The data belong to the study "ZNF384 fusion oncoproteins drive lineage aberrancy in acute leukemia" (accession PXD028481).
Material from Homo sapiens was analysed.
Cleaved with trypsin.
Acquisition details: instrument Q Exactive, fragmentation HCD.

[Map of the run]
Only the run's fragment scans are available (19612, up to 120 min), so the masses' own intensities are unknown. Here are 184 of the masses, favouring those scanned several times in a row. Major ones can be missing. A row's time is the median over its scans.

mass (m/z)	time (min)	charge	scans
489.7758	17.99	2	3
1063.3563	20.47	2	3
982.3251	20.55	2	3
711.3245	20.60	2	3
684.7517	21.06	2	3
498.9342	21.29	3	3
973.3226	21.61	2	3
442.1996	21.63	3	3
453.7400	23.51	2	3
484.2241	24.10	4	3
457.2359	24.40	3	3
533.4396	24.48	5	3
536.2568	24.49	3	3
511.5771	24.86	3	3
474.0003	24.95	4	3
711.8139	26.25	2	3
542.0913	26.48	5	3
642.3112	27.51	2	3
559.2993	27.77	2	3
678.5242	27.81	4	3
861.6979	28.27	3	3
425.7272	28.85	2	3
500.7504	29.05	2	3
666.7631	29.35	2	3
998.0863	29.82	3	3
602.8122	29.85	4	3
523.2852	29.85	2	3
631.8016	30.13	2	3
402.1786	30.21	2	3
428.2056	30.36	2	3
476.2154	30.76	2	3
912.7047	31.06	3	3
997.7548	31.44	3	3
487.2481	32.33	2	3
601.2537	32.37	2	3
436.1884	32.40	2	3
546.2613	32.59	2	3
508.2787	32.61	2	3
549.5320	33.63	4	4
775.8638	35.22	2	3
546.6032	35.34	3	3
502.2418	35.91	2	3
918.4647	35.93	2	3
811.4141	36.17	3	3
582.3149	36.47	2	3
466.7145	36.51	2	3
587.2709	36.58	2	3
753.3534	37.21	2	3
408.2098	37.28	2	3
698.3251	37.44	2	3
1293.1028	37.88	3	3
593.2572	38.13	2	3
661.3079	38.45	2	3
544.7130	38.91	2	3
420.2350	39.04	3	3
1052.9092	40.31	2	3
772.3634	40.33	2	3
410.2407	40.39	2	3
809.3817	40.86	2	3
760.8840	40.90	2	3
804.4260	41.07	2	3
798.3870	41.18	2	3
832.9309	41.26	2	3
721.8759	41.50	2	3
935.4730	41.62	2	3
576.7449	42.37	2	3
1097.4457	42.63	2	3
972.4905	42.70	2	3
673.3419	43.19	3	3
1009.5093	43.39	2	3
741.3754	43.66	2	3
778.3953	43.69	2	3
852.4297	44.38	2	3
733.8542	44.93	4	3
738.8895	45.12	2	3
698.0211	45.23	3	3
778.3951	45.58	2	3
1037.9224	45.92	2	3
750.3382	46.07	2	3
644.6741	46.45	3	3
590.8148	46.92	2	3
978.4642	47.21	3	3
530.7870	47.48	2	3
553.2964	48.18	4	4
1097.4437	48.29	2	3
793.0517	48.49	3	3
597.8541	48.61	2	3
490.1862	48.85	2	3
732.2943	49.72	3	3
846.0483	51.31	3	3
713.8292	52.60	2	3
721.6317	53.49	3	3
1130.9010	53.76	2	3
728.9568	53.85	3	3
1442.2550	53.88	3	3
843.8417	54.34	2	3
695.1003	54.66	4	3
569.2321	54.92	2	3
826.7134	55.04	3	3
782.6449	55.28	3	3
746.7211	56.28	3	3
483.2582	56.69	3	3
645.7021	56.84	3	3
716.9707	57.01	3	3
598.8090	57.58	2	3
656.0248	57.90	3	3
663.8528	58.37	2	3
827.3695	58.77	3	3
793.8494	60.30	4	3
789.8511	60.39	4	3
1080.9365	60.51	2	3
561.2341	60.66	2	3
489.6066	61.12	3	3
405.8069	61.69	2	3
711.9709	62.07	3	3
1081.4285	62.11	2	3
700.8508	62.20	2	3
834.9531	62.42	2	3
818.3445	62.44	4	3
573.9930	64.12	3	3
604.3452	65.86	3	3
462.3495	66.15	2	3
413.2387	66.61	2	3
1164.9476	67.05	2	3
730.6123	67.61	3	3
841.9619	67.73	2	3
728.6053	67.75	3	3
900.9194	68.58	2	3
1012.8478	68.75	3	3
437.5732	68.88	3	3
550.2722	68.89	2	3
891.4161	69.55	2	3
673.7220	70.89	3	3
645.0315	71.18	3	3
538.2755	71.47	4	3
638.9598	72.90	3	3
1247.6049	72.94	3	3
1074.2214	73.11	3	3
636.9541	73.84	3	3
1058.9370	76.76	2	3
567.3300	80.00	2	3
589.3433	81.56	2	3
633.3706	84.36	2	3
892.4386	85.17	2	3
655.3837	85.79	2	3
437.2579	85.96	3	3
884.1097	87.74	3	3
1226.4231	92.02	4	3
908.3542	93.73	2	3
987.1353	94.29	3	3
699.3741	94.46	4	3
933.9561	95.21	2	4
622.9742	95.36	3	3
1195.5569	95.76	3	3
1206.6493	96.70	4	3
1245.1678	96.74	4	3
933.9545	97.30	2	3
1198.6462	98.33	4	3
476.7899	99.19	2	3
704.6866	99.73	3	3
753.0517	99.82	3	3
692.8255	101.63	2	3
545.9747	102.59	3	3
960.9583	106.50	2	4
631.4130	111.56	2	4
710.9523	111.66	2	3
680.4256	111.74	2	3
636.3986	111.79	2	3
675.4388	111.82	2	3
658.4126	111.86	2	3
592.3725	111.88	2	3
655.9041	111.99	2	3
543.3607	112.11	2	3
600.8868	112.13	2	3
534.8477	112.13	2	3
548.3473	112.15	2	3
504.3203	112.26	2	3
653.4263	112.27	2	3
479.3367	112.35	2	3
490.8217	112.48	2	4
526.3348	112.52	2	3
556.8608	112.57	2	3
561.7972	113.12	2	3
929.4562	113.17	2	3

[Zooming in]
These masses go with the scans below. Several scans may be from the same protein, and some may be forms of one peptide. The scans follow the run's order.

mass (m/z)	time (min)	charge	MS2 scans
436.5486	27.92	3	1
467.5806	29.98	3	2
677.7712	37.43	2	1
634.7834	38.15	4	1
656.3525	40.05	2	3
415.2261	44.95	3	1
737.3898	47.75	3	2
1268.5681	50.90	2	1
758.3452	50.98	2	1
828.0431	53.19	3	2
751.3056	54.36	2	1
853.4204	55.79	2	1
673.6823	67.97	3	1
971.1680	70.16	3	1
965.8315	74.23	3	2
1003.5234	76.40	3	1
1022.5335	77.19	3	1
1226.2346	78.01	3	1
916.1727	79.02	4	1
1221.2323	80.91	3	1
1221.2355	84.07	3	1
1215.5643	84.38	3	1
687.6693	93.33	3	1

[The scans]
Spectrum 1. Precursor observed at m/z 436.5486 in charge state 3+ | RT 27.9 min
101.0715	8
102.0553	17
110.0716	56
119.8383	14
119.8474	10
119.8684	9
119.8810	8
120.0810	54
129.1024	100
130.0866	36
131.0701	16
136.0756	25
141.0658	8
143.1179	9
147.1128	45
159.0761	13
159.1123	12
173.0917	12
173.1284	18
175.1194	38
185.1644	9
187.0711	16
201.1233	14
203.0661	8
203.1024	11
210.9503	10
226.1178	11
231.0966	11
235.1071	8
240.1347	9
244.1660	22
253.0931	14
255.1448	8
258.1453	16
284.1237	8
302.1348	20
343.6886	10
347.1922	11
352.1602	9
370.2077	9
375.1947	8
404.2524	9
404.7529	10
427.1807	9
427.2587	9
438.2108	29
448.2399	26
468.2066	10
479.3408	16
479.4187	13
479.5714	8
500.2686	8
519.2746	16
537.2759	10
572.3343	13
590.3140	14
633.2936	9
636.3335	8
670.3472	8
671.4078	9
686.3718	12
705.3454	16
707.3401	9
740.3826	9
What each peak is:
147.1128: y1
347.1922: y3
448.2399: y4
519.2746: y5
590.3140: y6
705.3454: y7
203.1024: b2
129.1024: y1-H2O
130.0866: y1-NH3
258.1453: y2-H2O
102.0553: imm E
Leading candidate: TTTEAVDAATAEK
P(correct): 0.99
Next best: nothing close

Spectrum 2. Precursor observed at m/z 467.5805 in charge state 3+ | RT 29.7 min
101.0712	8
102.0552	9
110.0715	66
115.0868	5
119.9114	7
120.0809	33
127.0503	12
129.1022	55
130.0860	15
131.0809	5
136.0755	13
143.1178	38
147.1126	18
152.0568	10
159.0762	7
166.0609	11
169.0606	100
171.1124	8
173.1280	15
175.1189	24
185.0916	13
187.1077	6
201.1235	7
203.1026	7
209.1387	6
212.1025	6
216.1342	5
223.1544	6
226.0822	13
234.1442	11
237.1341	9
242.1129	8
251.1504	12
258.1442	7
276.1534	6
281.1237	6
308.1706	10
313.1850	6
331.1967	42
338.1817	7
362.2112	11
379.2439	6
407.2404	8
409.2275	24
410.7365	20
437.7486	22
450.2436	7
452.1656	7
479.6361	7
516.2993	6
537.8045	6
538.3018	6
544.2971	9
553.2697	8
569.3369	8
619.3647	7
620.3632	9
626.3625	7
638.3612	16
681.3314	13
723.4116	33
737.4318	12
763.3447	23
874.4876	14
What each peak is:
147.1126: y1
276.1534: y2
187.1077: y3^2
169.0606: b2
538.3018: b6
129.1022: y1-H2O
130.0860: y1-NH3
258.1442: y2-H2O
101.0712: imm Q
102.0552: imm E
Leading candidate: (pyro)-QGKAGLQM(ox)KSPEK
P(correct): 0.90
Next best: nothing close

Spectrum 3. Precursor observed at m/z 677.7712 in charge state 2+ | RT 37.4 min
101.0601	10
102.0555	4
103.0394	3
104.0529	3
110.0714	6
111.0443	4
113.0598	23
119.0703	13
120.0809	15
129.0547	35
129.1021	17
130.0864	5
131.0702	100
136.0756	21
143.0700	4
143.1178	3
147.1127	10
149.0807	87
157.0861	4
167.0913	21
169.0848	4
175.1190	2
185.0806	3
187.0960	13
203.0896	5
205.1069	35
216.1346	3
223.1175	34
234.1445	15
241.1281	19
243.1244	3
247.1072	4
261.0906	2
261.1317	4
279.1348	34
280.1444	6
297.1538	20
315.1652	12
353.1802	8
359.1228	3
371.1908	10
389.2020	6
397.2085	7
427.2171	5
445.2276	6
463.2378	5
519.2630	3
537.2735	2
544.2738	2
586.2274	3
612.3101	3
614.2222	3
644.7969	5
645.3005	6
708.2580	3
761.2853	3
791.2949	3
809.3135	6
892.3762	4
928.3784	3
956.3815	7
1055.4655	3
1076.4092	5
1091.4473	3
What each peak is: nothing assigned
Leading candidate: no confident match

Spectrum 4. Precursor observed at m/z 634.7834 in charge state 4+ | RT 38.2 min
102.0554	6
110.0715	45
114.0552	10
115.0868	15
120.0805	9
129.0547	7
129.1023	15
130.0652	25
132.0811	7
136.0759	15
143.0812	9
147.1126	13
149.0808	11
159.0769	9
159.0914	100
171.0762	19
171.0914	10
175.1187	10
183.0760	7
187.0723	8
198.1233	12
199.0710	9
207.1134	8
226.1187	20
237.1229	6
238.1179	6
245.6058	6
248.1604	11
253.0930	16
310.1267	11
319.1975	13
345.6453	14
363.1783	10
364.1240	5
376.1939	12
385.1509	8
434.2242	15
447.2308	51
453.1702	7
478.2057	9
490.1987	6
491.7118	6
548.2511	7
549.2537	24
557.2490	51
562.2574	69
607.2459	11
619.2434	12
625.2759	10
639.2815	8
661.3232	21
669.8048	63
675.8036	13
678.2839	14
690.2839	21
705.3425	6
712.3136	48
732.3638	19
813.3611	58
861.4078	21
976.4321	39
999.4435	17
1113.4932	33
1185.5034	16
What each peak is:
147.1126: y1
248.1604: y2
319.1975: y3
434.2242: y4
549.2537: y5
712.3136: y6
813.3611: y7
999.4435: y8
1185.5034: y10
129.1023: y1-H2O
491.7118: y8-NH3^2
102.0554: imm E
120.0805: imm F
136.0759: imm Y
159.0914: imm W
Leading candidate: VFKQYANDNGVDGEWTYDDATK
P(correct): 0.90
Next best: nothing close

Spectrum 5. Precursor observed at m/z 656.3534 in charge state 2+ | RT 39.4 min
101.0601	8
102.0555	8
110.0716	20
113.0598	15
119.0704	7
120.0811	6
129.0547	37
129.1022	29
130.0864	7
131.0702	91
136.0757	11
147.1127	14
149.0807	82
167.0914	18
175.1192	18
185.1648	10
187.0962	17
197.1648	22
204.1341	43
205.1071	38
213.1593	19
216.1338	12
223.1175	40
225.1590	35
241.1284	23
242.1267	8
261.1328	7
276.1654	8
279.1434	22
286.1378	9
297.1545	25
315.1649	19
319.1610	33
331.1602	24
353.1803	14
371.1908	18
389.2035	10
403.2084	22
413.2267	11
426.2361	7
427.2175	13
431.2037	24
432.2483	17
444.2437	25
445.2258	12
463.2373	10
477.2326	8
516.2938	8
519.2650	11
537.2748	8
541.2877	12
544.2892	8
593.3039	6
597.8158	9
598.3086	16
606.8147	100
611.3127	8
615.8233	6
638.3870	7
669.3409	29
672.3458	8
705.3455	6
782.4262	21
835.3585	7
What each peak is: nothing assigned
Leading candidate: no reliable match

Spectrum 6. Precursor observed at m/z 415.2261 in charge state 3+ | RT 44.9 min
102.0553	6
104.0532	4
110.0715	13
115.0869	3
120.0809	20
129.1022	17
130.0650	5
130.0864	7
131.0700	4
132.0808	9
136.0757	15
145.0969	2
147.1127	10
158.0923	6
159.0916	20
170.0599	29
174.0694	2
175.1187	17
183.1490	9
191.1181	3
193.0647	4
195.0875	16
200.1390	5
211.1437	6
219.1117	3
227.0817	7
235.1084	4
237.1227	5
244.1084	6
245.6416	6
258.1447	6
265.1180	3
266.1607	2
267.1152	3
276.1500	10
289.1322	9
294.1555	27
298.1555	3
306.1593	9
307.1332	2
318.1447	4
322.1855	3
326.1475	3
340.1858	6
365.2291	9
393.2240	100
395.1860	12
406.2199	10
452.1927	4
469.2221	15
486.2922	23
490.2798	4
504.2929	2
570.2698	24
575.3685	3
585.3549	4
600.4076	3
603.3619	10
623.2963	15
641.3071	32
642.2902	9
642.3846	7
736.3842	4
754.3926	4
What each peak is:
175.1187: y1
306.1593: y2
469.2221: y3
570.2698: y4
641.3071: y5
754.3926: y6
195.0875: b2
294.1555: b3
393.2240: b4
490.2798: b5
245.6416: b5^2
603.3619: b6
158.0923: y1-NH3
289.1322: y2-NH3
452.1927: y3-NH3
623.2963: y5-H2O
736.3842: y6-H2O
585.3549: b6-H2O
266.1607: a3
365.2291: a4
575.3685: a6
183.1490: int(PL-CO)
211.1437: int(PL)
237.1227: int(TY-CO)
265.1180: int(TY)
104.0532: imm M
110.0715: imm H
136.0757: imm Y
Leading candidate: HGVVPLATYMR
P(correct): 0.99
Next best: nothing close

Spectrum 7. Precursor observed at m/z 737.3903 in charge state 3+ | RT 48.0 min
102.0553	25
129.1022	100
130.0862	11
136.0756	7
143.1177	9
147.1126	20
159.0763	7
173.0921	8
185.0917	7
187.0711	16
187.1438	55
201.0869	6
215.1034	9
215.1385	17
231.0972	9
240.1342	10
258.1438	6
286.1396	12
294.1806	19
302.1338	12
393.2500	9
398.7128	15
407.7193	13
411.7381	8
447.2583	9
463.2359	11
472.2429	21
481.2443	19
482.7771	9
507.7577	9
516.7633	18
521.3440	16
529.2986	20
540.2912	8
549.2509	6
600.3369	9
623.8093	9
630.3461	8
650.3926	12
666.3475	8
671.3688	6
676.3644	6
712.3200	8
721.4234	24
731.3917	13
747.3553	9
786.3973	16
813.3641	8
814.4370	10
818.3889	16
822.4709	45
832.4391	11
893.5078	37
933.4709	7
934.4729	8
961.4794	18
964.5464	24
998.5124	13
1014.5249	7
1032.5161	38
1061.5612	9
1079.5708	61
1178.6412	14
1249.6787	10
What each peak is:
147.1126: y1
294.1806: y2
393.2500: y3
521.3440: y4
650.3926: y5
721.4234: y6
822.4709: y7
411.7381: y7^2
893.5078: y8
447.2583: y8^2
964.5464: y9
482.7771: y9^2
1079.5708: y10
540.2912: y10^2
1178.6412: y11
1249.6787: y12
934.4729: y18^2
998.5124: y19^2
215.1385: b2
529.2986: b5
630.3461: b6
731.3917: b7
832.4391: b8
961.4794: b9
481.2443: b9^2
1032.5161: b10
516.7633: b10^2
623.8093: b12^2
129.1022: y1-H2O
130.0862: y1-NH3
1061.5612: y10-H2O
814.4370: b8-H2O
407.7193: b8-H2O^2
472.2429: b9-H2O^2
507.7577: b10-H2O^2
187.1438: a2
159.0763: int(GE-CO)
173.0921: int(AT)
187.0711: int(GE)
201.0869: int(EA)
215.1034: int(VD)
231.0972: int(ET)
240.1342: int(EK-H2O)
258.1438: int(EK)
286.1396: int(AVD)
302.1338: int(TEA)
102.0553: imm E
Leading candidate: TLKGETTTEAVDAATAEKVFK
P(correct): 0.99
Next best: nothing close

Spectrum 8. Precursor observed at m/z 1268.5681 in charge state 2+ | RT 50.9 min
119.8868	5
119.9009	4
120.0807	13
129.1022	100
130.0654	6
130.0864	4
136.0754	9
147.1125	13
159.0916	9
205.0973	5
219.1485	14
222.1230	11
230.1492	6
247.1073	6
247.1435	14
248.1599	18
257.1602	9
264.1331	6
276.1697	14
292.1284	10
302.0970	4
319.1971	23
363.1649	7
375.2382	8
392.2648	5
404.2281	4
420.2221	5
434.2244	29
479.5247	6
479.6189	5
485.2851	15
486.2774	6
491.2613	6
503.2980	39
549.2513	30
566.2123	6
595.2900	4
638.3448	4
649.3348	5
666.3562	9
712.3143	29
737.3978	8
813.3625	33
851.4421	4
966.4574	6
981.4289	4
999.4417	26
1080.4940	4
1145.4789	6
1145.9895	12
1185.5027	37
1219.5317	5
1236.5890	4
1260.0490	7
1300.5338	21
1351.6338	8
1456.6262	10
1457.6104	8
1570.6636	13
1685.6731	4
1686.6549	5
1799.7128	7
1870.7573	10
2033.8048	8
The same neutral mass as scan 4, in a different charge state, but 13 min later. The peaks in common include that scan's y2, y3, y4, y5, y6, y7, y8 and y10.
What each peak is:
147.1125: y1
248.1599: y2
319.1971: y3
434.2244: y4
549.2513: y5
712.3143: y6
813.3625: y7
999.4417: y8
1185.5027: y10
1300.5338: y11
1456.6262: y13
1570.6636: y14
1685.6731: y15
1799.7128: y16
1870.7573: y17
2033.8048: y18
1145.4789: y20^2
247.1435: b2
375.2382: b3
503.2980: b4
666.3562: b5
737.3978: b6
851.4421: b7
966.4574: b8
1080.4940: b9
1236.5890: b11
1351.6338: b12
129.1022: y1-H2O
130.0864: y1-NH3
230.1492: y2-H2O
981.4289: y8-H2O
485.2851: b4-H2O
486.2774: b4-NH3
649.3348: b5-NH3
219.1485: a2
1260.0490: precursor-NH3^2
257.1602: int(KQ)
264.1331: int(QY-CO)
276.1697: int(FK)
292.1284: int(QY)
302.0970: int(DGE)
363.1649: int(QYA)
404.2281: int(FKQ)
420.2221: int(KQY)
491.2613: int(KQYA)
120.0807: imm F
136.0754: imm Y
159.0916: imm W
1145.9895: y20^2+i
Leading candidate: VFKQYANDNGVDGEWTYDDATK
P(correct): 0.99
Next best: nothing close

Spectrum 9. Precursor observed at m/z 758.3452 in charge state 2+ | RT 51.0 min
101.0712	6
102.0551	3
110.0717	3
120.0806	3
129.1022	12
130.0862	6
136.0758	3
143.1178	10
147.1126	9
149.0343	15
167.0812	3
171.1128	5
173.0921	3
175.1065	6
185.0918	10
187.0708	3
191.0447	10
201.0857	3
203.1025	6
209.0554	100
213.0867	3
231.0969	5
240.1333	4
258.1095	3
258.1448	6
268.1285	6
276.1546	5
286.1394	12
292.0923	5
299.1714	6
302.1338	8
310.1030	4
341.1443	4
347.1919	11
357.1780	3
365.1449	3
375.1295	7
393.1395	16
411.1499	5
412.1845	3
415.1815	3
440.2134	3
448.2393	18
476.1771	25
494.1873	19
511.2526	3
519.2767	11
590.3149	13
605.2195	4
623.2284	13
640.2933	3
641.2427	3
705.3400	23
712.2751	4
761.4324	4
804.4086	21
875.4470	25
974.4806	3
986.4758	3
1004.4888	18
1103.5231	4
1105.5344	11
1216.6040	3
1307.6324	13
Compared with scan 1, this peptide measures about 208.05 Da heavier. The peaks in common include that scan's y1, y3, y4, y5, y6 and y7. Moved by the same mass: that scan's b2 to 411.1499 (b4 here).
What each peak is:
147.1126: y1
276.1546: y2
347.1919: y3
448.2393: y4
519.2767: y5
590.3149: y6
705.3400: y7
804.4086: y8
875.4470: y9
1004.4888: y10
1105.5344: y11
1307.6324: y13
209.0554: b2
310.1030: b3
411.1499: b4
641.2427: b6
712.2751: b7
129.1022: y1-H2O
130.0862: y1-NH3
258.1448: y2-H2O
986.4758: y10-H2O
191.0447: b2-H2O
292.0923: b3-H2O
393.1395: b4-H2O
494.1873: b5-H2O
623.2284: b6-H2O
143.1178: int(AV-CO)
171.1128: int(AV)
173.0921: int(AT)
175.1065: int(TT-CO)
185.0918: int(TT-H2O)
187.0708: int(DA)
201.0857: int(EA)
203.1025: int(TT)
213.0867: int(TE-H2O)
231.0969: int(TE)
258.1095: int(DAA)
286.1394: int(AVD)
302.1338: int(TEA)
357.1780: int(AVDA)
415.1815: int(EAVD)
102.0551: imm E
Leading candidate: GETTTEAVDAATAEK, carrying a sodium ion in place of a proton (+21.982 Da) at an undetermined site
P(correct): 0.90
Next best: nothing close

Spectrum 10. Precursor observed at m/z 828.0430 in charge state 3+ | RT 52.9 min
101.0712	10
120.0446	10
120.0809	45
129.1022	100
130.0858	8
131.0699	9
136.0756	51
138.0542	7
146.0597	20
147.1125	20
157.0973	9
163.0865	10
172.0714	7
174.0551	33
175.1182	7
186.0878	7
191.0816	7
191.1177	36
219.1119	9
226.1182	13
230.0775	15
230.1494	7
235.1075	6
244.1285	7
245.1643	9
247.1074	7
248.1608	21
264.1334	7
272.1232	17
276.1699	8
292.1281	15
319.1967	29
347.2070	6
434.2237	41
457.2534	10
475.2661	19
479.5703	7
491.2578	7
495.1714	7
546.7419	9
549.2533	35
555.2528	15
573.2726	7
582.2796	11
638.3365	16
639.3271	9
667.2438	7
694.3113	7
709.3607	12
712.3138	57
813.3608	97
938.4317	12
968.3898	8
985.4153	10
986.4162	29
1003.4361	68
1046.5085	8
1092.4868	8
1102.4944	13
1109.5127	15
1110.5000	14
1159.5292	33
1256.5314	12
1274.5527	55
What each peak is:
147.1125: y1
248.1608: y2
319.1967: y3
434.2237: y4
549.2533: y5
712.3138: y6
813.3608: y7
1003.4361: y8
1102.4944: y9
1159.5292: y10
1274.5527: y11
219.1119: b2
347.2070: b3
475.2661: b4
709.3607: b6
938.4317: b8
555.2528: b10^2
129.1022: y1-H2O
130.0858: y1-NH3
230.1494: y2-H2O
985.4153: y8-H2O
986.4162: y8-NH3
1256.5314: y11-H2O
457.2534: b4-H2O
546.7419: b10-NH3^2
191.1177: a2
157.0973: int(GV)
172.0714: int(NG)
186.0878: int(AN)
230.0775: int(ND)
235.1075: int(YA)
264.1334: int(QY-CO)
272.1232: int(GVD)
276.1699: int(FK)
292.1281: int(QY)
491.2578: int(KQYA)
495.1714: int(TYDD)
101.0712: imm Q
120.0809: imm F
136.0756: imm Y
Leading candidate: AFKQYANDNGVDGVW(kyn)TYDDATK
P(correct): 0.90
Next best: nothing close

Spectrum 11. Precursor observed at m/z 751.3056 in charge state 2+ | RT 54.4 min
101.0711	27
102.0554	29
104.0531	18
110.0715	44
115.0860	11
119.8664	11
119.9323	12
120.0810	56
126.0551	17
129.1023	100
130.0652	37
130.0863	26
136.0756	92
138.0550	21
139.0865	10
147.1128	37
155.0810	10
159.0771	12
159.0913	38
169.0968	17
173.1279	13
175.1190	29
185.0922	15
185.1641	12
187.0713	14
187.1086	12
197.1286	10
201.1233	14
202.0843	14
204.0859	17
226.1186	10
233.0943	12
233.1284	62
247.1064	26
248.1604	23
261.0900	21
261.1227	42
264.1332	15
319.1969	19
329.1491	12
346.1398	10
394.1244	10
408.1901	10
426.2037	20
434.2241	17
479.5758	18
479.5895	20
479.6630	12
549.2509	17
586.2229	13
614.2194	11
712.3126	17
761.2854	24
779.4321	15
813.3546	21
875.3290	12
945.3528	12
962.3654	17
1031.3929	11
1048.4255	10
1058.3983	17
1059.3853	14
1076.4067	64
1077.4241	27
What each peak is:
329.1491: y2
426.2037: y3
261.0900: b2
614.2194: b5
761.2854: b6
875.3290: b7
962.3654: b8
1076.4067: b9
408.1901: y3-H2O
945.3528: b8-NH3
1058.3983: b9-H2O
1059.3853: b9-NH3
233.0943: a2
102.0554: imm E
104.0531: imm M
110.0715: imm H
120.0810: imm F
136.0756: imm Y
Leading candidate: MEESHFNSNPYF
P(correct): 0.99
Next best: nothing close

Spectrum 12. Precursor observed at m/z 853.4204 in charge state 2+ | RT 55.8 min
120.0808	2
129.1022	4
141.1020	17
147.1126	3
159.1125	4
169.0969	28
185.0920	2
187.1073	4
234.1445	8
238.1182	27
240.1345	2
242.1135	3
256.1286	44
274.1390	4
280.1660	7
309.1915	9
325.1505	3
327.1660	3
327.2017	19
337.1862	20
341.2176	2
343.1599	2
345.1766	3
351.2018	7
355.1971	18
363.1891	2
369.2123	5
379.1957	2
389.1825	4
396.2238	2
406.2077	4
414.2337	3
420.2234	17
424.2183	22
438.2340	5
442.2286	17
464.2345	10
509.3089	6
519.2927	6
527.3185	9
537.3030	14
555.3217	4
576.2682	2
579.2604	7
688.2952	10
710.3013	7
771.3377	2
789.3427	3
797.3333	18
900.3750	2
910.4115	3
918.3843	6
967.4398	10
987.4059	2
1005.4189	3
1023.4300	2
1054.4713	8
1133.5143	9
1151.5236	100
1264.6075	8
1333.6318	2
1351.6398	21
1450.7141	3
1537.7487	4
What each peak is:
147.1126: y1
234.1445: y2
363.1891: y3
464.2345: y4
579.2604: y5
710.3013: y6
797.3333: y7
910.4115: y8
967.4398: y9
1054.4713: y10
1151.5236: y11
576.2682: y11^2
1264.6075: y12
1351.6398: y13
1450.7141: y14
1537.7487: y15
169.0969: b2
256.1286: b3
355.1971: b4
442.2286: b5
129.1022: y1-H2O
345.1766: y3-H2O
1133.5143: y11-H2O
1333.6318: y13-H2O
238.1182: b3-H2O
337.1862: b4-H2O
424.2183: b5-H2O
537.3030: b6-H2O
141.1020: a2
327.2017: a4
414.2337: a5
159.1125: int(SV-CO)
185.0920: int(PS)
187.1073: int(SV)
242.1135: int(PSG)
274.1390: int(SVS)
389.1825: int(GISM)
Leading candidate: PASVSLPSGISMDTESK
P(correct): 0.99
Next best: nothing close

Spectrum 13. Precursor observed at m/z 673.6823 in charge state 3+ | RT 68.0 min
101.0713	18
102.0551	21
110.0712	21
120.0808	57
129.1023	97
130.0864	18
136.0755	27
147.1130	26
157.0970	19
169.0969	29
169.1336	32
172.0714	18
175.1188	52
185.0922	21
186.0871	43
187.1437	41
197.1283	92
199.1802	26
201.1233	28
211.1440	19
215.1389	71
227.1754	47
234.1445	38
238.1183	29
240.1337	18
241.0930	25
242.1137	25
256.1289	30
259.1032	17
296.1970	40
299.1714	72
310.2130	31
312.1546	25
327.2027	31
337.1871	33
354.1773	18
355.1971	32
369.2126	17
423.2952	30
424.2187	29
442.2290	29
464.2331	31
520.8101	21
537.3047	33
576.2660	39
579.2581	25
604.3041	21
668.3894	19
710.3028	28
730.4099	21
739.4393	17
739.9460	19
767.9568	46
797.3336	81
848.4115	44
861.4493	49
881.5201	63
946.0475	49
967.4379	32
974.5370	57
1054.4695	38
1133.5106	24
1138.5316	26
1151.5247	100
Relative to scan 12, this peptide measures about 313.20 Da heavier. Recurring here: that scan's y4, y5, y6, y7, y9, y10, y11 and y11^2.
What each peak is:
147.1130: y1
234.1445: y2
464.2331: y4
579.2581: y5
710.3028: y6
797.3336: y7
967.4379: y9
1054.4695: y10
1151.5247: y11
576.2660: y11^2
215.1389: b2
129.1023: y1-H2O
130.0864: y1-NH3
1133.5106: y11-H2O
197.1283: b2-H2O
296.1970: b3-H2O
187.1437: a2
238.1183: int(PAS-H2O)
242.1137: int(PSG)
256.1289: int(PAS)
355.1971: int(VPAS)
369.2126: int(TVPA)
442.2290: int(PASVS)
102.0551: imm E
Leading candidate: LTVPASVSLPSGISMDTESK
P(correct): 0.99
Next best: nothing close

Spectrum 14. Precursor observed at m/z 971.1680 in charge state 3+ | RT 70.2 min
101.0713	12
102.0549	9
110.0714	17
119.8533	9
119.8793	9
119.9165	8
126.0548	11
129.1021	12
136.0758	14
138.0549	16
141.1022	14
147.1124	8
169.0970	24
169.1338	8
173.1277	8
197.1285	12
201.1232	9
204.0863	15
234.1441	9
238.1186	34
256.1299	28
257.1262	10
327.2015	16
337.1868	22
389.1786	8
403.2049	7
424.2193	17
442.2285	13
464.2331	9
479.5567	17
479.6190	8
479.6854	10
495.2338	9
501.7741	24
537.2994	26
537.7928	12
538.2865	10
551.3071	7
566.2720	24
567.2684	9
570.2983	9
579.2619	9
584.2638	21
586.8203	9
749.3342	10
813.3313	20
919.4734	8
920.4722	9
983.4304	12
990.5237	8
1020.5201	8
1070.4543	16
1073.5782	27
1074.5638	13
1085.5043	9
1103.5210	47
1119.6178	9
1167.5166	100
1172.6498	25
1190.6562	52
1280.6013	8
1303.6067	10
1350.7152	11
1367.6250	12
Against scan 13, the neutral mass is about 892.46 Da heavier. The peaks in common include scan 13's y1, y2, y4 and y5.
What each peak is:
147.1124: y1
234.1441: y2
464.2331: y4
579.2619: y5
813.3313: y7
983.4304: y9
1070.4543: y10
1167.5166: y11
584.2638: y11^2
1280.6013: y12
1367.6250: y13
1074.5638: y21^2
169.0970: b2
403.2049: b4
566.2720: b5
990.5237: b9
1190.6562: b11
129.1021: y1-H2O
749.3342: y7-CH4SO
1103.5210: y11-CH4SO
1073.5782: b10-H2O
537.2994: b10-H2O^2
1172.6498: b11-H2O
586.8203: b11-H2O^2
141.1022: a2
169.1338: int(VP-CO)
173.1277: int(TV-CO)
197.1285: int(VP)
201.1232: int(TV)
238.1186: int(PAS-H2O)
256.1299: int(PAS)
442.2285: int(PASVS)
495.2338: int(PPHY)
102.0549: imm E
110.0714: imm H
136.0758: imm Y
Leading candidate: APPHYPTLLTVPASVSLPSGISM(ox)DTESK
P(correct): 0.99
Next best: nothing close

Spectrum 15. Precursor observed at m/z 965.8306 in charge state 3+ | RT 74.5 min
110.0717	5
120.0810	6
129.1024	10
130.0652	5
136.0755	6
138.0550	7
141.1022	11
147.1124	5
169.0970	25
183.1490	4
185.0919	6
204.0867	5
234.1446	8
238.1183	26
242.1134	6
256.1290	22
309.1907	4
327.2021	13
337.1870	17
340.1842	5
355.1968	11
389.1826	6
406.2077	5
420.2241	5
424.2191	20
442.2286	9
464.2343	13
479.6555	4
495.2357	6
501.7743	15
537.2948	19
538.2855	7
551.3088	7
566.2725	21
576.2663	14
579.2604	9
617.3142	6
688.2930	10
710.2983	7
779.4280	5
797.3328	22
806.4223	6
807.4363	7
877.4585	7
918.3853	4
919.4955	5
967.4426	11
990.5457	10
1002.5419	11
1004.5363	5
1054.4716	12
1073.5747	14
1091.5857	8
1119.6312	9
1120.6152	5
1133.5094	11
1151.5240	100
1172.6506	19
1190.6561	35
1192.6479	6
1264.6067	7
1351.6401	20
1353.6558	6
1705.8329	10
Against scan 14, the neutral mass is about 16.01 Da lighter. The peaks in common include scan 14's b2, b5, b9, b11, y1, y2, y4 and y5. Moved by the same mass, divided by the ion's charge: scan 14's y7 to 797.3328, y11 to 1151.5240, y11^2 to 576.2663, y12 to 1264.6067, y13 to 1351.6401.
What each peak is:
147.1124: y1
234.1446: y2
464.2343: y4
579.2604: y5
710.2983: y6
797.3328: y7
967.4426: y9
1054.4716: y10
1151.5240: y11
576.2663: y11^2
1264.6067: y12
1351.6401: y13
1705.8329: y17
169.0970: b2
566.2725: b5
877.4585: b8
990.5457: b9
1091.5857: b10
1190.6561: b11
129.1024: y1-H2O
1133.5094: y11-H2O
1073.5747: b10-H2O
537.2948: b10-H2O^2
1172.6506: b11-H2O
807.4363: b16-H2O^2
141.1022: a2
185.0919: int(PS)
238.1183: int(PAS-H2O)
242.1134: int(PSG)
256.1290: int(PAS)
355.1968: int(VPAS)
389.1826: int(GISM)
442.2286: int(PASVS)
495.2357: int(PPHY)
110.0717: imm H
136.0755: imm Y
Leading candidate: APPHYPTLLTVPASVSLPSGISMDTESK
P(correct): 0.99
Next best: nothing close

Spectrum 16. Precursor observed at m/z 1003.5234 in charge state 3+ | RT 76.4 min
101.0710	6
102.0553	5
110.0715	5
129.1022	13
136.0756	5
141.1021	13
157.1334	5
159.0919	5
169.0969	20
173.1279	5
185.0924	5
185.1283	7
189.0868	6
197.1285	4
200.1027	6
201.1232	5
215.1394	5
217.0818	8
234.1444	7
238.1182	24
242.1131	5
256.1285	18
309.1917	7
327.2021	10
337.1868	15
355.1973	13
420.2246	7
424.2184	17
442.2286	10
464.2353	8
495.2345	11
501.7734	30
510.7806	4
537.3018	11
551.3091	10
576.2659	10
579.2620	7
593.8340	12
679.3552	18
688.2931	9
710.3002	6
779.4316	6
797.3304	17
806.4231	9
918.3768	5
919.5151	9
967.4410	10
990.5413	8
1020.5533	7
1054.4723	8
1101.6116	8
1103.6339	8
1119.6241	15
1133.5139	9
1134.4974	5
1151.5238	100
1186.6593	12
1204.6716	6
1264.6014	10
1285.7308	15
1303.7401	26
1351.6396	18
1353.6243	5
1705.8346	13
Relative to scan 15, this peptide measures about 113.08 Da heavier. Recurring here: scan 15's y7, y9, y10, y11, y11^2, y12, y13 and y17. Moved by the same mass: that scan's b5 to 679.3552 (b6 here), b8 to 990.5413 (b9 here), b9 to 1103.6339 (b10 here), b10 to 1204.6716 (b11 here), b11 to 1303.7401 (b12 here).
What each peak is:
234.1444: y2
464.2353: y4
579.2620: y5
710.3002: y6
797.3304: y7
967.4410: y9
1054.4723: y10
1151.5238: y11
576.2659: y11^2
1264.6014: y12
1351.6396: y13
1705.8346: y17
185.1283: b2
679.3552: b6
990.5413: b9
1103.6339: b10
1204.6716: b11
1303.7401: b12
129.1022: y1-H2O
1133.5139: y11-H2O
1134.4974: y11-NH3
1186.6593: b11-H2O
593.8340: b11-H2O^2
1285.7308: b12-H2O
157.1334: a2
141.1021: int(AP-CO)
169.0969: int(AP)
173.1279: int(TV-CO)
185.0924: int(PS)
189.0868: int(DT-CO)
197.1285: int(VP)
201.1232: int(TV)
215.1394: int(TL)
217.0818: int(DT)
238.1182: int(PAS-H2O)
242.1131: int(PSG)
256.1285: int(PAS)
355.1973: int(VPAS)
442.2286: int(PASVS)
495.2345: int(PPHY)
102.0553: imm E
110.0715: imm H
136.0756: imm Y
Leading candidate: LAPPHYPTLLTVPASVSLPSGISMDTESK
P(correct): 0.99
Next best: nothing close

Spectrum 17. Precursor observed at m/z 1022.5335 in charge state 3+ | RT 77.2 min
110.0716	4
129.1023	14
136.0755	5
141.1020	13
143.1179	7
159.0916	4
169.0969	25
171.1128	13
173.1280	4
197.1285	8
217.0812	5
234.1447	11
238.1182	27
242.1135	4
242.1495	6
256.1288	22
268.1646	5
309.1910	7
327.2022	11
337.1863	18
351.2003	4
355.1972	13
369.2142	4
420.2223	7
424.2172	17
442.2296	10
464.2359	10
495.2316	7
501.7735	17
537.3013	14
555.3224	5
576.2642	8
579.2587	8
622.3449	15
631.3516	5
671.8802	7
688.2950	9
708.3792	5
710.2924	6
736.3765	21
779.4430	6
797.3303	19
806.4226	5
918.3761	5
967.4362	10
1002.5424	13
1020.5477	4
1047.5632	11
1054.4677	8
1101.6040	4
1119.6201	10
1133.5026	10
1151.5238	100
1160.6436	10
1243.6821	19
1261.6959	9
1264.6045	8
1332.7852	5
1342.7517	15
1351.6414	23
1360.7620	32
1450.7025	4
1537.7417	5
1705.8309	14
Compared with scan 16, the neutral mass is about 57.03 Da heavier. Shared peaks include scan 16's y7, y9, y10, y11, y11^2, y12, y13 and y17. Moved by the same mass: that scan's b6 to 736.3765 (b7 here), b9 to 1047.5632 (b10 here), b10 to 1160.6436 (b11 here), b11 to 1261.6959 (b12 here), b12 to 1360.7620 (b13 here).
What each peak is:
234.1447: y2
464.2359: y4
579.2587: y5
710.2924: y6
797.3303: y7
967.4362: y9
1054.4677: y10
1151.5238: y11
576.2642: y11^2
1264.6045: y12
1351.6414: y13
1450.7025: y14
1537.7417: y15
1705.8309: y17
171.1128: b2
242.1495: b3
736.3765: b7
1047.5632: b10
1160.6436: b11
1261.6959: b12
631.3516: b12^2
1360.7620: b13
129.1023: y1-H2O
1133.5026: y11-H2O
1243.6821: b12-H2O
622.3449: b12-H2O^2
1342.7517: b13-H2O
671.8802: b13-H2O^2
143.1179: a2
708.3792: a7
141.1020: int(AP-CO)
169.0969: int(AP)
197.1285: int(VP)
217.0812: int(DT)
238.1182: int(PAS-H2O)
242.1135: int(PSG)
256.1288: int(PAS)
268.1646: int(VPA)
355.1972: int(VPAS)
369.2142: int(TVPA)
442.2296: int(PASVS)
495.2316: int(PPHY)
110.0716: imm H
136.0755: imm Y
Leading candidate: GLAPPHYPTLLTVPASVSLPSGISMDTESK
P(correct): 0.99
Next best: nothing close

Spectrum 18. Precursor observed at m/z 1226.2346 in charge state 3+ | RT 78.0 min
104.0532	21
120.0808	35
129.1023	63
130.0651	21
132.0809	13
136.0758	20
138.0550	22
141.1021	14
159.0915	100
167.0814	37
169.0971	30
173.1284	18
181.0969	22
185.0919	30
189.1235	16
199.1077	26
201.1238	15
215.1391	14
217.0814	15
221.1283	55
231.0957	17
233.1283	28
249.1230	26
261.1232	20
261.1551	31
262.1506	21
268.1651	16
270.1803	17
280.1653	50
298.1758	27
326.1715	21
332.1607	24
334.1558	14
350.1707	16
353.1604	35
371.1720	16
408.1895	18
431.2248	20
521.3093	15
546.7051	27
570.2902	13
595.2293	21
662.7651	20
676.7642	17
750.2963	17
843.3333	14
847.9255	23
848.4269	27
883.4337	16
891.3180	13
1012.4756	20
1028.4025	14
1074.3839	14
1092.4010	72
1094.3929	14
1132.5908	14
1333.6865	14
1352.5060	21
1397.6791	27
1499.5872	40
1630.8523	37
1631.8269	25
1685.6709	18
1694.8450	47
What each peak is:
261.1551: y2
521.3093: y4
883.4337: y7
1012.4756: y8
1397.6791: y12
1694.8450: y15
847.9255: y15^2
891.3180: b7
1092.4010: b9
546.7051: b9^2
595.2293: b10^2
1352.5060: b11
676.7642: b11^2
1499.5872: b12
750.2963: b12^2
1685.6709: b13
843.3333: b13^2
129.1023: y1-H2O
1028.4025: b9-CH4SO
1074.3839: b9-H2O
280.1653: int(PSI-H2O)
298.1758: int(PSI)
353.1604: int(WPS-H2O)
371.1720: int(WPS)
408.1895: int(PYF)
570.2902: int(PTVSGQ)
104.0532: imm M
120.0808: imm F
136.0758: imm Y
159.0915: imm W
848.4269: y15^2+i
Leading candidate: M(ox)EESHFNSNPYFWPSIPTVSGQIENTM(ox)FINK
P(correct): 0.90
Next best: nothing close

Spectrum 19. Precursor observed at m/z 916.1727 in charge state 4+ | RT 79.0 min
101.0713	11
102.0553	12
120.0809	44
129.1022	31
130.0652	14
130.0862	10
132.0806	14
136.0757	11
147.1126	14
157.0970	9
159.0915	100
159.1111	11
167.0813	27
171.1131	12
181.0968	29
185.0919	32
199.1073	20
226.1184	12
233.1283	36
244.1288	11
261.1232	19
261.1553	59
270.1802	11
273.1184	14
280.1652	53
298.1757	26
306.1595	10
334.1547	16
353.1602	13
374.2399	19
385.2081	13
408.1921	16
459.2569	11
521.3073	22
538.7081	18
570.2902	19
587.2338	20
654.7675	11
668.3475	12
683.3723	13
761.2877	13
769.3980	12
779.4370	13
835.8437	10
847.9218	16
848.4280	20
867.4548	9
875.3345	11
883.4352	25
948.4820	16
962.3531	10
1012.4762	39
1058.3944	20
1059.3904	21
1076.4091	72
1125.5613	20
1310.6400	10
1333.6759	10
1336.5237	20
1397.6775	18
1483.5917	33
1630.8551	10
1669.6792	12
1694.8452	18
What each peak is:
147.1126: y1
261.1553: y2
374.2399: y3
521.3073: y4
668.3475: y5
769.3980: y6
883.4352: y7
1012.4762: y8
1125.5613: y9
1310.6400: y11
1397.6775: y12
1694.8452: y15
847.9218: y15^2
761.2877: b6
875.3345: b7
1076.4091: b9
538.7081: b9^2
587.2338: b10^2
1336.5237: b11
1483.5917: b12
1669.6792: b13
129.1022: y1-H2O
130.0862: y1-NH3
244.1288: y2-NH3
948.4820: y8-CH4SO
1333.6759: y12-CH4SO
1058.3944: b9-H2O
1059.3904: b9-NH3
157.0970: int(PS-CO)
167.0813: int(PS-H2O)
171.1131: int(PT-CO)
181.0968: int(PT-H2O)
185.0919: int(PS)
199.1073: int(PT)
233.1283: int(PY-CO)
261.1232: int(PY)
273.1184: int(SGQ)
280.1652: int(PSI-H2O)
298.1757: int(PSI)
306.1595: int(FW-CO)
334.1547: int(FW)
385.2081: int(PTVS)
408.1921: int(PYF)
570.2902: int(PTVSGQ)
101.0713: imm Q
102.0553: imm E
120.0809: imm F
136.0757: imm Y
159.0915: imm W
848.4280: y15^2+i
Leading candidate: MEESHFNSNPYFWPSIPTVSGQIENTM(ox)FINK via the M+1 peak
P(correct): 0.99
Next best: nothing close

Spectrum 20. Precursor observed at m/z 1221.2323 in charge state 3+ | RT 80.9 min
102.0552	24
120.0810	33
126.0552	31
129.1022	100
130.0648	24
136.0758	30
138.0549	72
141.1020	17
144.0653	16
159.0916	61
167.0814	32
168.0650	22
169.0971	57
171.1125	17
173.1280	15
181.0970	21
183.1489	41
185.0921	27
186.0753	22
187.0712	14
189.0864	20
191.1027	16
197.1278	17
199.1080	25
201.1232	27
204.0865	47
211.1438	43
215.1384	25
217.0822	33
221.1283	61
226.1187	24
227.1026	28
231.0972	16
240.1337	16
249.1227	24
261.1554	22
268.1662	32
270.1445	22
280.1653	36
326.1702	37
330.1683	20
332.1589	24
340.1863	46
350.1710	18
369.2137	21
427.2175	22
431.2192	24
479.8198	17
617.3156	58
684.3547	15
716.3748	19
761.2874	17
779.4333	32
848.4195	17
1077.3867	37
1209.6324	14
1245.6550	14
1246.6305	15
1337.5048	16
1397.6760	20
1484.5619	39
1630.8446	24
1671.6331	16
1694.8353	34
What each peak is:
261.1554: y2
1397.6760: y12
1694.8353: y15
761.2874: b6
1077.3867: b9
1337.5048: b11
1484.5619: b12
129.1022: y1-H2O
1246.6305: y11-CH4SO
1630.8446: y15-CH4SO
102.0552: imm E
120.0810: imm F
136.0758: imm Y
159.0916: imm W
Leading candidate: MEESHFNSN(deam)PYFWPSIPTVSGQIENTM(ox)FINK
P(correct): 0.35
Next best: MEESHFN(deam)SNPYFWPSIPTVSGQIENTM(ox)FINK - 0.25
Too few site-determining ions to place the modification firmly.

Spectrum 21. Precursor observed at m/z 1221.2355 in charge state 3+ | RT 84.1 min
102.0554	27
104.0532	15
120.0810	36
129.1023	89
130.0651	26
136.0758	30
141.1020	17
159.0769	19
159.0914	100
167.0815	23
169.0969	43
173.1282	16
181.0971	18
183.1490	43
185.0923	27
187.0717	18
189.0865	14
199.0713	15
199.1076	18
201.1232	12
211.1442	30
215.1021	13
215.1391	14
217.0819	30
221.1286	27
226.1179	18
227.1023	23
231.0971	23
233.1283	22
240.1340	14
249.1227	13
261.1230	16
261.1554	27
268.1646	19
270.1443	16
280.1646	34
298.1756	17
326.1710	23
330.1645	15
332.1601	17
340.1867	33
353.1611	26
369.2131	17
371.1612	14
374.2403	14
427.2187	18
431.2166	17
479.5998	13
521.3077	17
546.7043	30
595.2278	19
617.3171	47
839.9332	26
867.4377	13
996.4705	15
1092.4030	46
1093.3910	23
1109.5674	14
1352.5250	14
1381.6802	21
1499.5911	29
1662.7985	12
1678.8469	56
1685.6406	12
What each peak is:
261.1554: y2
374.2403: y3
521.3077: y4
867.4377: y7
996.4705: y8
1109.5674: y9
1381.6802: y12
1678.8469: y15
839.9332: y15^2
1092.4030: b9
546.7043: b9^2
595.2278: b10^2
1352.5250: b11
1499.5911: b12
129.1023: y1-H2O
280.1646: int(PSI-H2O)
298.1756: int(PSI)
102.0554: imm E
104.0532: imm M
120.0810: imm F
136.0758: imm Y
159.0914: imm W
Leading candidate: M(ox)EESHFNSNPYFWPSIPTVSGQIENTMFINK via the M+1 peak
P(correct): 0.85
Next best: nothing close

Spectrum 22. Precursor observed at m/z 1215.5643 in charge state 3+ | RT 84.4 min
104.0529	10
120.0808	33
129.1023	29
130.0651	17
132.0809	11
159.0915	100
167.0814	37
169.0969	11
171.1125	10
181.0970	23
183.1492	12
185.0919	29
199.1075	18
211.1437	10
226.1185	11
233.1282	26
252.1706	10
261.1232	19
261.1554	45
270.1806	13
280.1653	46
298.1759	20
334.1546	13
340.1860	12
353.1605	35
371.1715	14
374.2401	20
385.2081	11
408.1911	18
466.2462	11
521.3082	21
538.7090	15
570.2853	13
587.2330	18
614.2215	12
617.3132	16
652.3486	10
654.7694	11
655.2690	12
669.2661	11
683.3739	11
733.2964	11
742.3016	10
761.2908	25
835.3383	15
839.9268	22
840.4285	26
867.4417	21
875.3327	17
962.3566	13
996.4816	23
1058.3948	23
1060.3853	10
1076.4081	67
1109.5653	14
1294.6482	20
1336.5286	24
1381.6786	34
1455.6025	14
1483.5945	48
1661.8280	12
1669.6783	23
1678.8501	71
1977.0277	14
Against scan 11, this peptide measures about 2143.07 Da heavier. Shared peaks include that scan's b5, b6, b7, b8 and b9.
What each peak is:
261.1554: y2
374.2401: y3
521.3082: y4
652.3486: y5
867.4417: y7
996.4816: y8
1109.5653: y9
1294.6482: y11
1381.6786: y12
1678.8501: y15
839.9268: y15^2
614.2215: b5
761.2908: b6
875.3327: b7
962.3566: b8
1076.4081: b9
538.7090: b9^2
587.2330: b10^2
1336.5286: b11
1483.5945: b12
742.3016: b12^2
1669.6783: b13
835.3383: b13^2
129.1023: y1-H2O
1661.8280: y15-NH3
1058.3948: b9-H2O
733.2964: b12-H2O^2
1455.6025: a12
167.0814: int(PS-H2O)
171.1125: int(PT-CO)
181.0970: int(PT-H2O)
183.1492: int(IP-CO)
185.0919: int(PS)
199.1075: int(PT)
211.1437: int(IP)
233.1282: int(PY-CO)
261.1232: int(PY)
280.1653: int(PSI-H2O)
298.1759: int(PSI)
334.1546: int(FW)
353.1605: int(WPS-H2O)
371.1715: int(WPS)
385.2081: int(PTVS)
408.1911: int(PYF)
570.2853: int(PTVSGQ)
104.0529: imm M
120.0808: imm F
159.0915: imm W
840.4285: y15^2+i
Leading candidate: MEESHFNSNPYFWPSIPTVSGQIENTMFINK
P(correct): 0.99
Next best: nothing close

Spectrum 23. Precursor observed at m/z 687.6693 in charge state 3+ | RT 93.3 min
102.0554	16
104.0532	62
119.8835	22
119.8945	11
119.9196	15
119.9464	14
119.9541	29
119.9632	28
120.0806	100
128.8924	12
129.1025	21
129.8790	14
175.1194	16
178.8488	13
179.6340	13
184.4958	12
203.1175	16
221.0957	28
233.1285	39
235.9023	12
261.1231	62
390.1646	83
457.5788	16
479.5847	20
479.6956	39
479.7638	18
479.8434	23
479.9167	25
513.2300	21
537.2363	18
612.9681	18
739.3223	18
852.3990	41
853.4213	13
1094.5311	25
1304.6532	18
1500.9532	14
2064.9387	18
What each peak is:
221.0957: y2
513.2300: b5
739.3223: b7
852.3990: b8
1094.5311: b10
1304.6532: b12
390.1646: int(PYE)
102.0554: imm E
104.0532: imm M
120.0806: imm F
Leading candidate: TN(-nh3)GKEPELLEPIPYEFMA
P(correct): 0.35
Next best: nothing close

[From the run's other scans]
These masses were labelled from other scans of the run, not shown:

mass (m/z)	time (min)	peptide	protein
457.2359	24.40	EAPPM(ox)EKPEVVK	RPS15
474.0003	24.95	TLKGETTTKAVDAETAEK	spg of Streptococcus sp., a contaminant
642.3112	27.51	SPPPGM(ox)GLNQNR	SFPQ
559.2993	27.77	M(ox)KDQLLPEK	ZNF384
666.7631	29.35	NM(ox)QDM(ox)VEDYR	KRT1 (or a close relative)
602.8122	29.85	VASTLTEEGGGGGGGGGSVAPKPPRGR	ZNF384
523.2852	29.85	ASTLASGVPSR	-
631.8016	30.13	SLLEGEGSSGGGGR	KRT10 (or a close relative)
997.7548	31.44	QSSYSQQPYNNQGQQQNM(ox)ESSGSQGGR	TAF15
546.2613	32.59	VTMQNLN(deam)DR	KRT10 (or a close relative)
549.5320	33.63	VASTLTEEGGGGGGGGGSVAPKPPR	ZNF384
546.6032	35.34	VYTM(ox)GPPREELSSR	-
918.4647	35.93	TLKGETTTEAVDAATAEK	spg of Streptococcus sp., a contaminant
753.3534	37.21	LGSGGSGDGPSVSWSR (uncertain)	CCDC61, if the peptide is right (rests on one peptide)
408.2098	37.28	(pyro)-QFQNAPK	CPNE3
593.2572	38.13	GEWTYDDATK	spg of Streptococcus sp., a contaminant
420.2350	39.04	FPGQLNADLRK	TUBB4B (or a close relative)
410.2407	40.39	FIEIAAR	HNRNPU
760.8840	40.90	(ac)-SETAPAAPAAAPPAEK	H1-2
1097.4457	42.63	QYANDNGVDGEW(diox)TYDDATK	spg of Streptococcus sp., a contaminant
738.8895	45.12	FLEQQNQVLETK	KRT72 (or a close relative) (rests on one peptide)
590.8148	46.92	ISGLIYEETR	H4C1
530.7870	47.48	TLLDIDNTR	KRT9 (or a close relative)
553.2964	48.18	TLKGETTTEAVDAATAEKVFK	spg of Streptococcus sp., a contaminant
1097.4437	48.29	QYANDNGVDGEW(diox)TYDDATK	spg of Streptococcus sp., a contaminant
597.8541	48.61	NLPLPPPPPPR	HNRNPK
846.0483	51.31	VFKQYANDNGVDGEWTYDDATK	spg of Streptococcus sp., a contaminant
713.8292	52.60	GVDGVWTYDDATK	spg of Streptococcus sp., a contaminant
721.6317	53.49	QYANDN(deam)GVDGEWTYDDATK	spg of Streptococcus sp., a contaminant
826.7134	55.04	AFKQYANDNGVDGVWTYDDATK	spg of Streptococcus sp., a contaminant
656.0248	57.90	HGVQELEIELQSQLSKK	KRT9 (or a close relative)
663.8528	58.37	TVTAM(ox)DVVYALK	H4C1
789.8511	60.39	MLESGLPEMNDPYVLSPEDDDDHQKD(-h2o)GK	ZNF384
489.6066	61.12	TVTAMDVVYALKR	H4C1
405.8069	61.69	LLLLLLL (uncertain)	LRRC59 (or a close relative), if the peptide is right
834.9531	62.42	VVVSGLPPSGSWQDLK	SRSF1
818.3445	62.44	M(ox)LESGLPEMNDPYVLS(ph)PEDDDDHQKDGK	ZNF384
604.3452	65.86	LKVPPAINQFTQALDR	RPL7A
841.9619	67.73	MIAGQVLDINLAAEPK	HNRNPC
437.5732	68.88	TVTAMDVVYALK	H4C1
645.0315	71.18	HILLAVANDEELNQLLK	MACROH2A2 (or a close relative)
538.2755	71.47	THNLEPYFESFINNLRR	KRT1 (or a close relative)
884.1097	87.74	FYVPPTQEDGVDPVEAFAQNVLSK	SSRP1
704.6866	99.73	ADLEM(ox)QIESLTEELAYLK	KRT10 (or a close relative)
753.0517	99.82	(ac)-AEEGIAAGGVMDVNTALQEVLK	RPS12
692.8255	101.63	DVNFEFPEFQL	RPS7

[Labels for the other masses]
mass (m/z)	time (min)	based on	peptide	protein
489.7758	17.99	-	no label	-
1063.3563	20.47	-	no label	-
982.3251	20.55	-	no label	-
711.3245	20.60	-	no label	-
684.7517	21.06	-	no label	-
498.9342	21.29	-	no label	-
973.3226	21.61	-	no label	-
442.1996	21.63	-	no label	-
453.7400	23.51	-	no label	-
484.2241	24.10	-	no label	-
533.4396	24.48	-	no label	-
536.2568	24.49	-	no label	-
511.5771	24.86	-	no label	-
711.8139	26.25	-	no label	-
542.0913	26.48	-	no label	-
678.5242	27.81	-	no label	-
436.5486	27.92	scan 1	TTTEAVDAATAEK	spg of Streptococcus sp., a contaminant
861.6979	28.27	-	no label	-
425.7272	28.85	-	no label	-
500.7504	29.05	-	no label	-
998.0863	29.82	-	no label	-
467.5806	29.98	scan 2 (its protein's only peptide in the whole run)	(pyro)-QGKAGLQM(ox)KSPEK	PYGO2 (rests on one peptide)
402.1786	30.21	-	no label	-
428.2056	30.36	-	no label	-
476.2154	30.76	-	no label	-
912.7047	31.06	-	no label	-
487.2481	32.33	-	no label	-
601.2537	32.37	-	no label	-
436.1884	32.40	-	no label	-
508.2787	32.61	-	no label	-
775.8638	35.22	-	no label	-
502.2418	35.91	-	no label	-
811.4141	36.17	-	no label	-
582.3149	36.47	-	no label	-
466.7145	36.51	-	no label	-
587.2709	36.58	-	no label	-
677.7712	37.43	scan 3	no label	-
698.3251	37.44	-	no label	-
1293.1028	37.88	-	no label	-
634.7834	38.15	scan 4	VFKQYANDNGVDGEWTYDDATK	spg of Streptococcus sp., a contaminant
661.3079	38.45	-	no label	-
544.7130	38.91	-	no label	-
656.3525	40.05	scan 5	no label	-
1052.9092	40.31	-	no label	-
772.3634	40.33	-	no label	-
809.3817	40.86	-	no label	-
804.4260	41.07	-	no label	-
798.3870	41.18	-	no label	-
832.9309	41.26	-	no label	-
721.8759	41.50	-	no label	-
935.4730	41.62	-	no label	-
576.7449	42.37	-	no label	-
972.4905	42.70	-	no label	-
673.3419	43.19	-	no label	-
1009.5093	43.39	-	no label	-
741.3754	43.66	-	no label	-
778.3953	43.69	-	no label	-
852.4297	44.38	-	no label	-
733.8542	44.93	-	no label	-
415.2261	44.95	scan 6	HGVVPLATYMR	RPL21
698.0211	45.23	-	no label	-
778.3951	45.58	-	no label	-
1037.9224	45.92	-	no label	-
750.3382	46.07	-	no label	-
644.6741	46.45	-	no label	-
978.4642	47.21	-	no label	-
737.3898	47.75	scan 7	TLKGETTTEAVDAATAEKVFK	spg of Streptococcus sp., a contaminant
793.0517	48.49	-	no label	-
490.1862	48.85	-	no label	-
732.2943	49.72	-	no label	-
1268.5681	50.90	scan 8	VFKQYANDNGVDGEWTYDDATK	spg of Streptococcus sp., a contaminant
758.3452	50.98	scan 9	GETTTEAVDAATAEK with a sodium ion in place of a proton (+21.982 Da) (unlocalised)	spg of Streptococcus sp., a contaminant
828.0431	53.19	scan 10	AFKQYANDNGVDGVW(kyn)TYDDATK	spg of Streptococcus sp., a contaminant
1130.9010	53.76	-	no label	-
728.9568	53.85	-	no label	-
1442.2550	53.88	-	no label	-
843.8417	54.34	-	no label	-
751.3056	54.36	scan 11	MEESHFNSNPYF	ZNF384
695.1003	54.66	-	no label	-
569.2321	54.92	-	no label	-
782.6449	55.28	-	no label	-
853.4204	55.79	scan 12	PASVSLPSGISMDTESK	ZNF384
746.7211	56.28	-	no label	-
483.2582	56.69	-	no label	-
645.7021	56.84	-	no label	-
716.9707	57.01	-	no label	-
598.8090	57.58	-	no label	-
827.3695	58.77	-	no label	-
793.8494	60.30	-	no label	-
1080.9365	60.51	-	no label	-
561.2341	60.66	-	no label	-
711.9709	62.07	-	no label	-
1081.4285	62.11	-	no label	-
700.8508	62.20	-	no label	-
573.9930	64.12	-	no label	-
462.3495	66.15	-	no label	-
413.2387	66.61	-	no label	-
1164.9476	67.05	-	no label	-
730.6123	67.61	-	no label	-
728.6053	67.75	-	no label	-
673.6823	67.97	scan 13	LTVPASVSLPSGISMDTESK	ZNF384
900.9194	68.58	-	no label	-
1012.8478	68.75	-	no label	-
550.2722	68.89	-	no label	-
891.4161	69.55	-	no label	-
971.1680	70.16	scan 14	APPHYPTLLTVPASVSLPSGISM(ox)DTESK	ZNF384
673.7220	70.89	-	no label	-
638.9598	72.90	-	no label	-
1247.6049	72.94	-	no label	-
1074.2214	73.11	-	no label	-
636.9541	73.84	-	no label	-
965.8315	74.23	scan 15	APPHYPTLLTVPASVSLPSGISMDTESK	ZNF384
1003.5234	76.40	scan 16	LAPPHYPTLLTVPASVSLPSGISMDTESK	ZNF384
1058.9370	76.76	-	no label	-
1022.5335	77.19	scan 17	GLAPPHYPTLLTVPASVSLPSGISMDTESK	ZNF384
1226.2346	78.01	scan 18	M(ox)EESHFNSNPYFWPSIPTVSGQIENTM(ox)FINK	ZNF384
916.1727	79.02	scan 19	MEESHFNSNPYFWPSIPTVSGQIENTM(ox)FINK via the M+1 peak	ZNF384
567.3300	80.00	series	probably an ethoxylated polymer, one of a series with steps of C2H4O	-
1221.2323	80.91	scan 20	MEESHFNSN(deam)PYFWPSIPTVSGQIENTM(ox)FINK (only a guess)	ZNF384, if the peptide is right
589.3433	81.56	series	probably an ethoxylated polymer, one of a series with steps of C2H4O	-
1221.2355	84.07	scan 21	M(ox)EESHFNSNPYFWPSIPTVSGQIENTMFINK via the M+1 peak	ZNF384
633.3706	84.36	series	probably an ethoxylated polymer, one of a series with steps of C2H4O	-
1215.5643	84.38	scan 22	MEESHFNSNPYFWPSIPTVSGQIENTMFINK	ZNF384
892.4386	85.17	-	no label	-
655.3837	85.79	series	probably an ethoxylated polymer, one of a series with steps of C2H4O	-
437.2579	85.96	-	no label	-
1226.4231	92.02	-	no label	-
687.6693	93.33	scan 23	TN(-nh3)GKEPELLEPIPYEFMA (only a guess)	RPL21, if the peptide is right
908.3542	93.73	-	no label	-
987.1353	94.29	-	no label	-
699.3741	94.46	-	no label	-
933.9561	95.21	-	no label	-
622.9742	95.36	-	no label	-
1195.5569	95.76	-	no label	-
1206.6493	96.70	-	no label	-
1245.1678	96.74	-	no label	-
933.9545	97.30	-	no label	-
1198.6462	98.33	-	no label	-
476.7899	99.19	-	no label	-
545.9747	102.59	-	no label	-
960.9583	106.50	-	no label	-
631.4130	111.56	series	probably an ethoxylated polymer, one of a series with steps of C2H4O	-
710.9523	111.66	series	probably an ethoxylated polymer, one of a series with steps of C2H4O	-
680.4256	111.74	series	probably an ethoxylated polymer, one of a series with steps of C2H4O	-
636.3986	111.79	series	probably an ethoxylated polymer, one of a series with steps of C2H4O	-
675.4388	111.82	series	probably an ethoxylated polymer, one of a series with steps of C2H4O	-
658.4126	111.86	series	probably an ethoxylated polymer, one of a series with steps of C2H4O	-
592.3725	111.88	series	probably an ethoxylated polymer, one of a series with steps of C2H4O	-
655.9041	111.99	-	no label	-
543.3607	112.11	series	probably an ethoxylated polymer, one of a series with steps of C2H4O	-
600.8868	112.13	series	probably an ethoxylated polymer, one of a series with steps of C2H4O	-
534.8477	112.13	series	probably an ethoxylated polymer, one of a series with steps of C2H4O	-
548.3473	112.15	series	probably an ethoxylated polymer, one of a series with steps of C2H4O	-
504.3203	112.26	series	probably an ethoxylated polymer, one of a series with steps of C2H4O	-
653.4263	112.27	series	probably an ethoxylated polymer, one of a series with steps of C2H4O	-
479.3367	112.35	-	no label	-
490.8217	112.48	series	probably an ethoxylated polymer, one of a series with steps of C2H4O	-
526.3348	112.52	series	probably an ethoxylated polymer, one of a series with steps of C2H4O	-
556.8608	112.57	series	probably an ethoxylated polymer, one of a series with steps of C2H4O	-
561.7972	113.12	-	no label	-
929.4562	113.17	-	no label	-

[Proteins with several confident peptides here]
- Scans 1, 4, 7, 8, 9 and 10: 5 peptides of Immunoglobulin G-binding protein G (spg, P06654, Streptococcus sp.), a common contaminant. These scans cover residues 237-276 and 325-346 of its 448 residues.
- Scans 11, 12, 13, 14, 15, 16, 17, 18, 19, 21 and 22: 7 peptides of Zinc finger protein 384 (ZNF384, Q8TF68). These scans cover residues 1-31 and 43-72 of its 577 residues. Scan 20 may belong here too.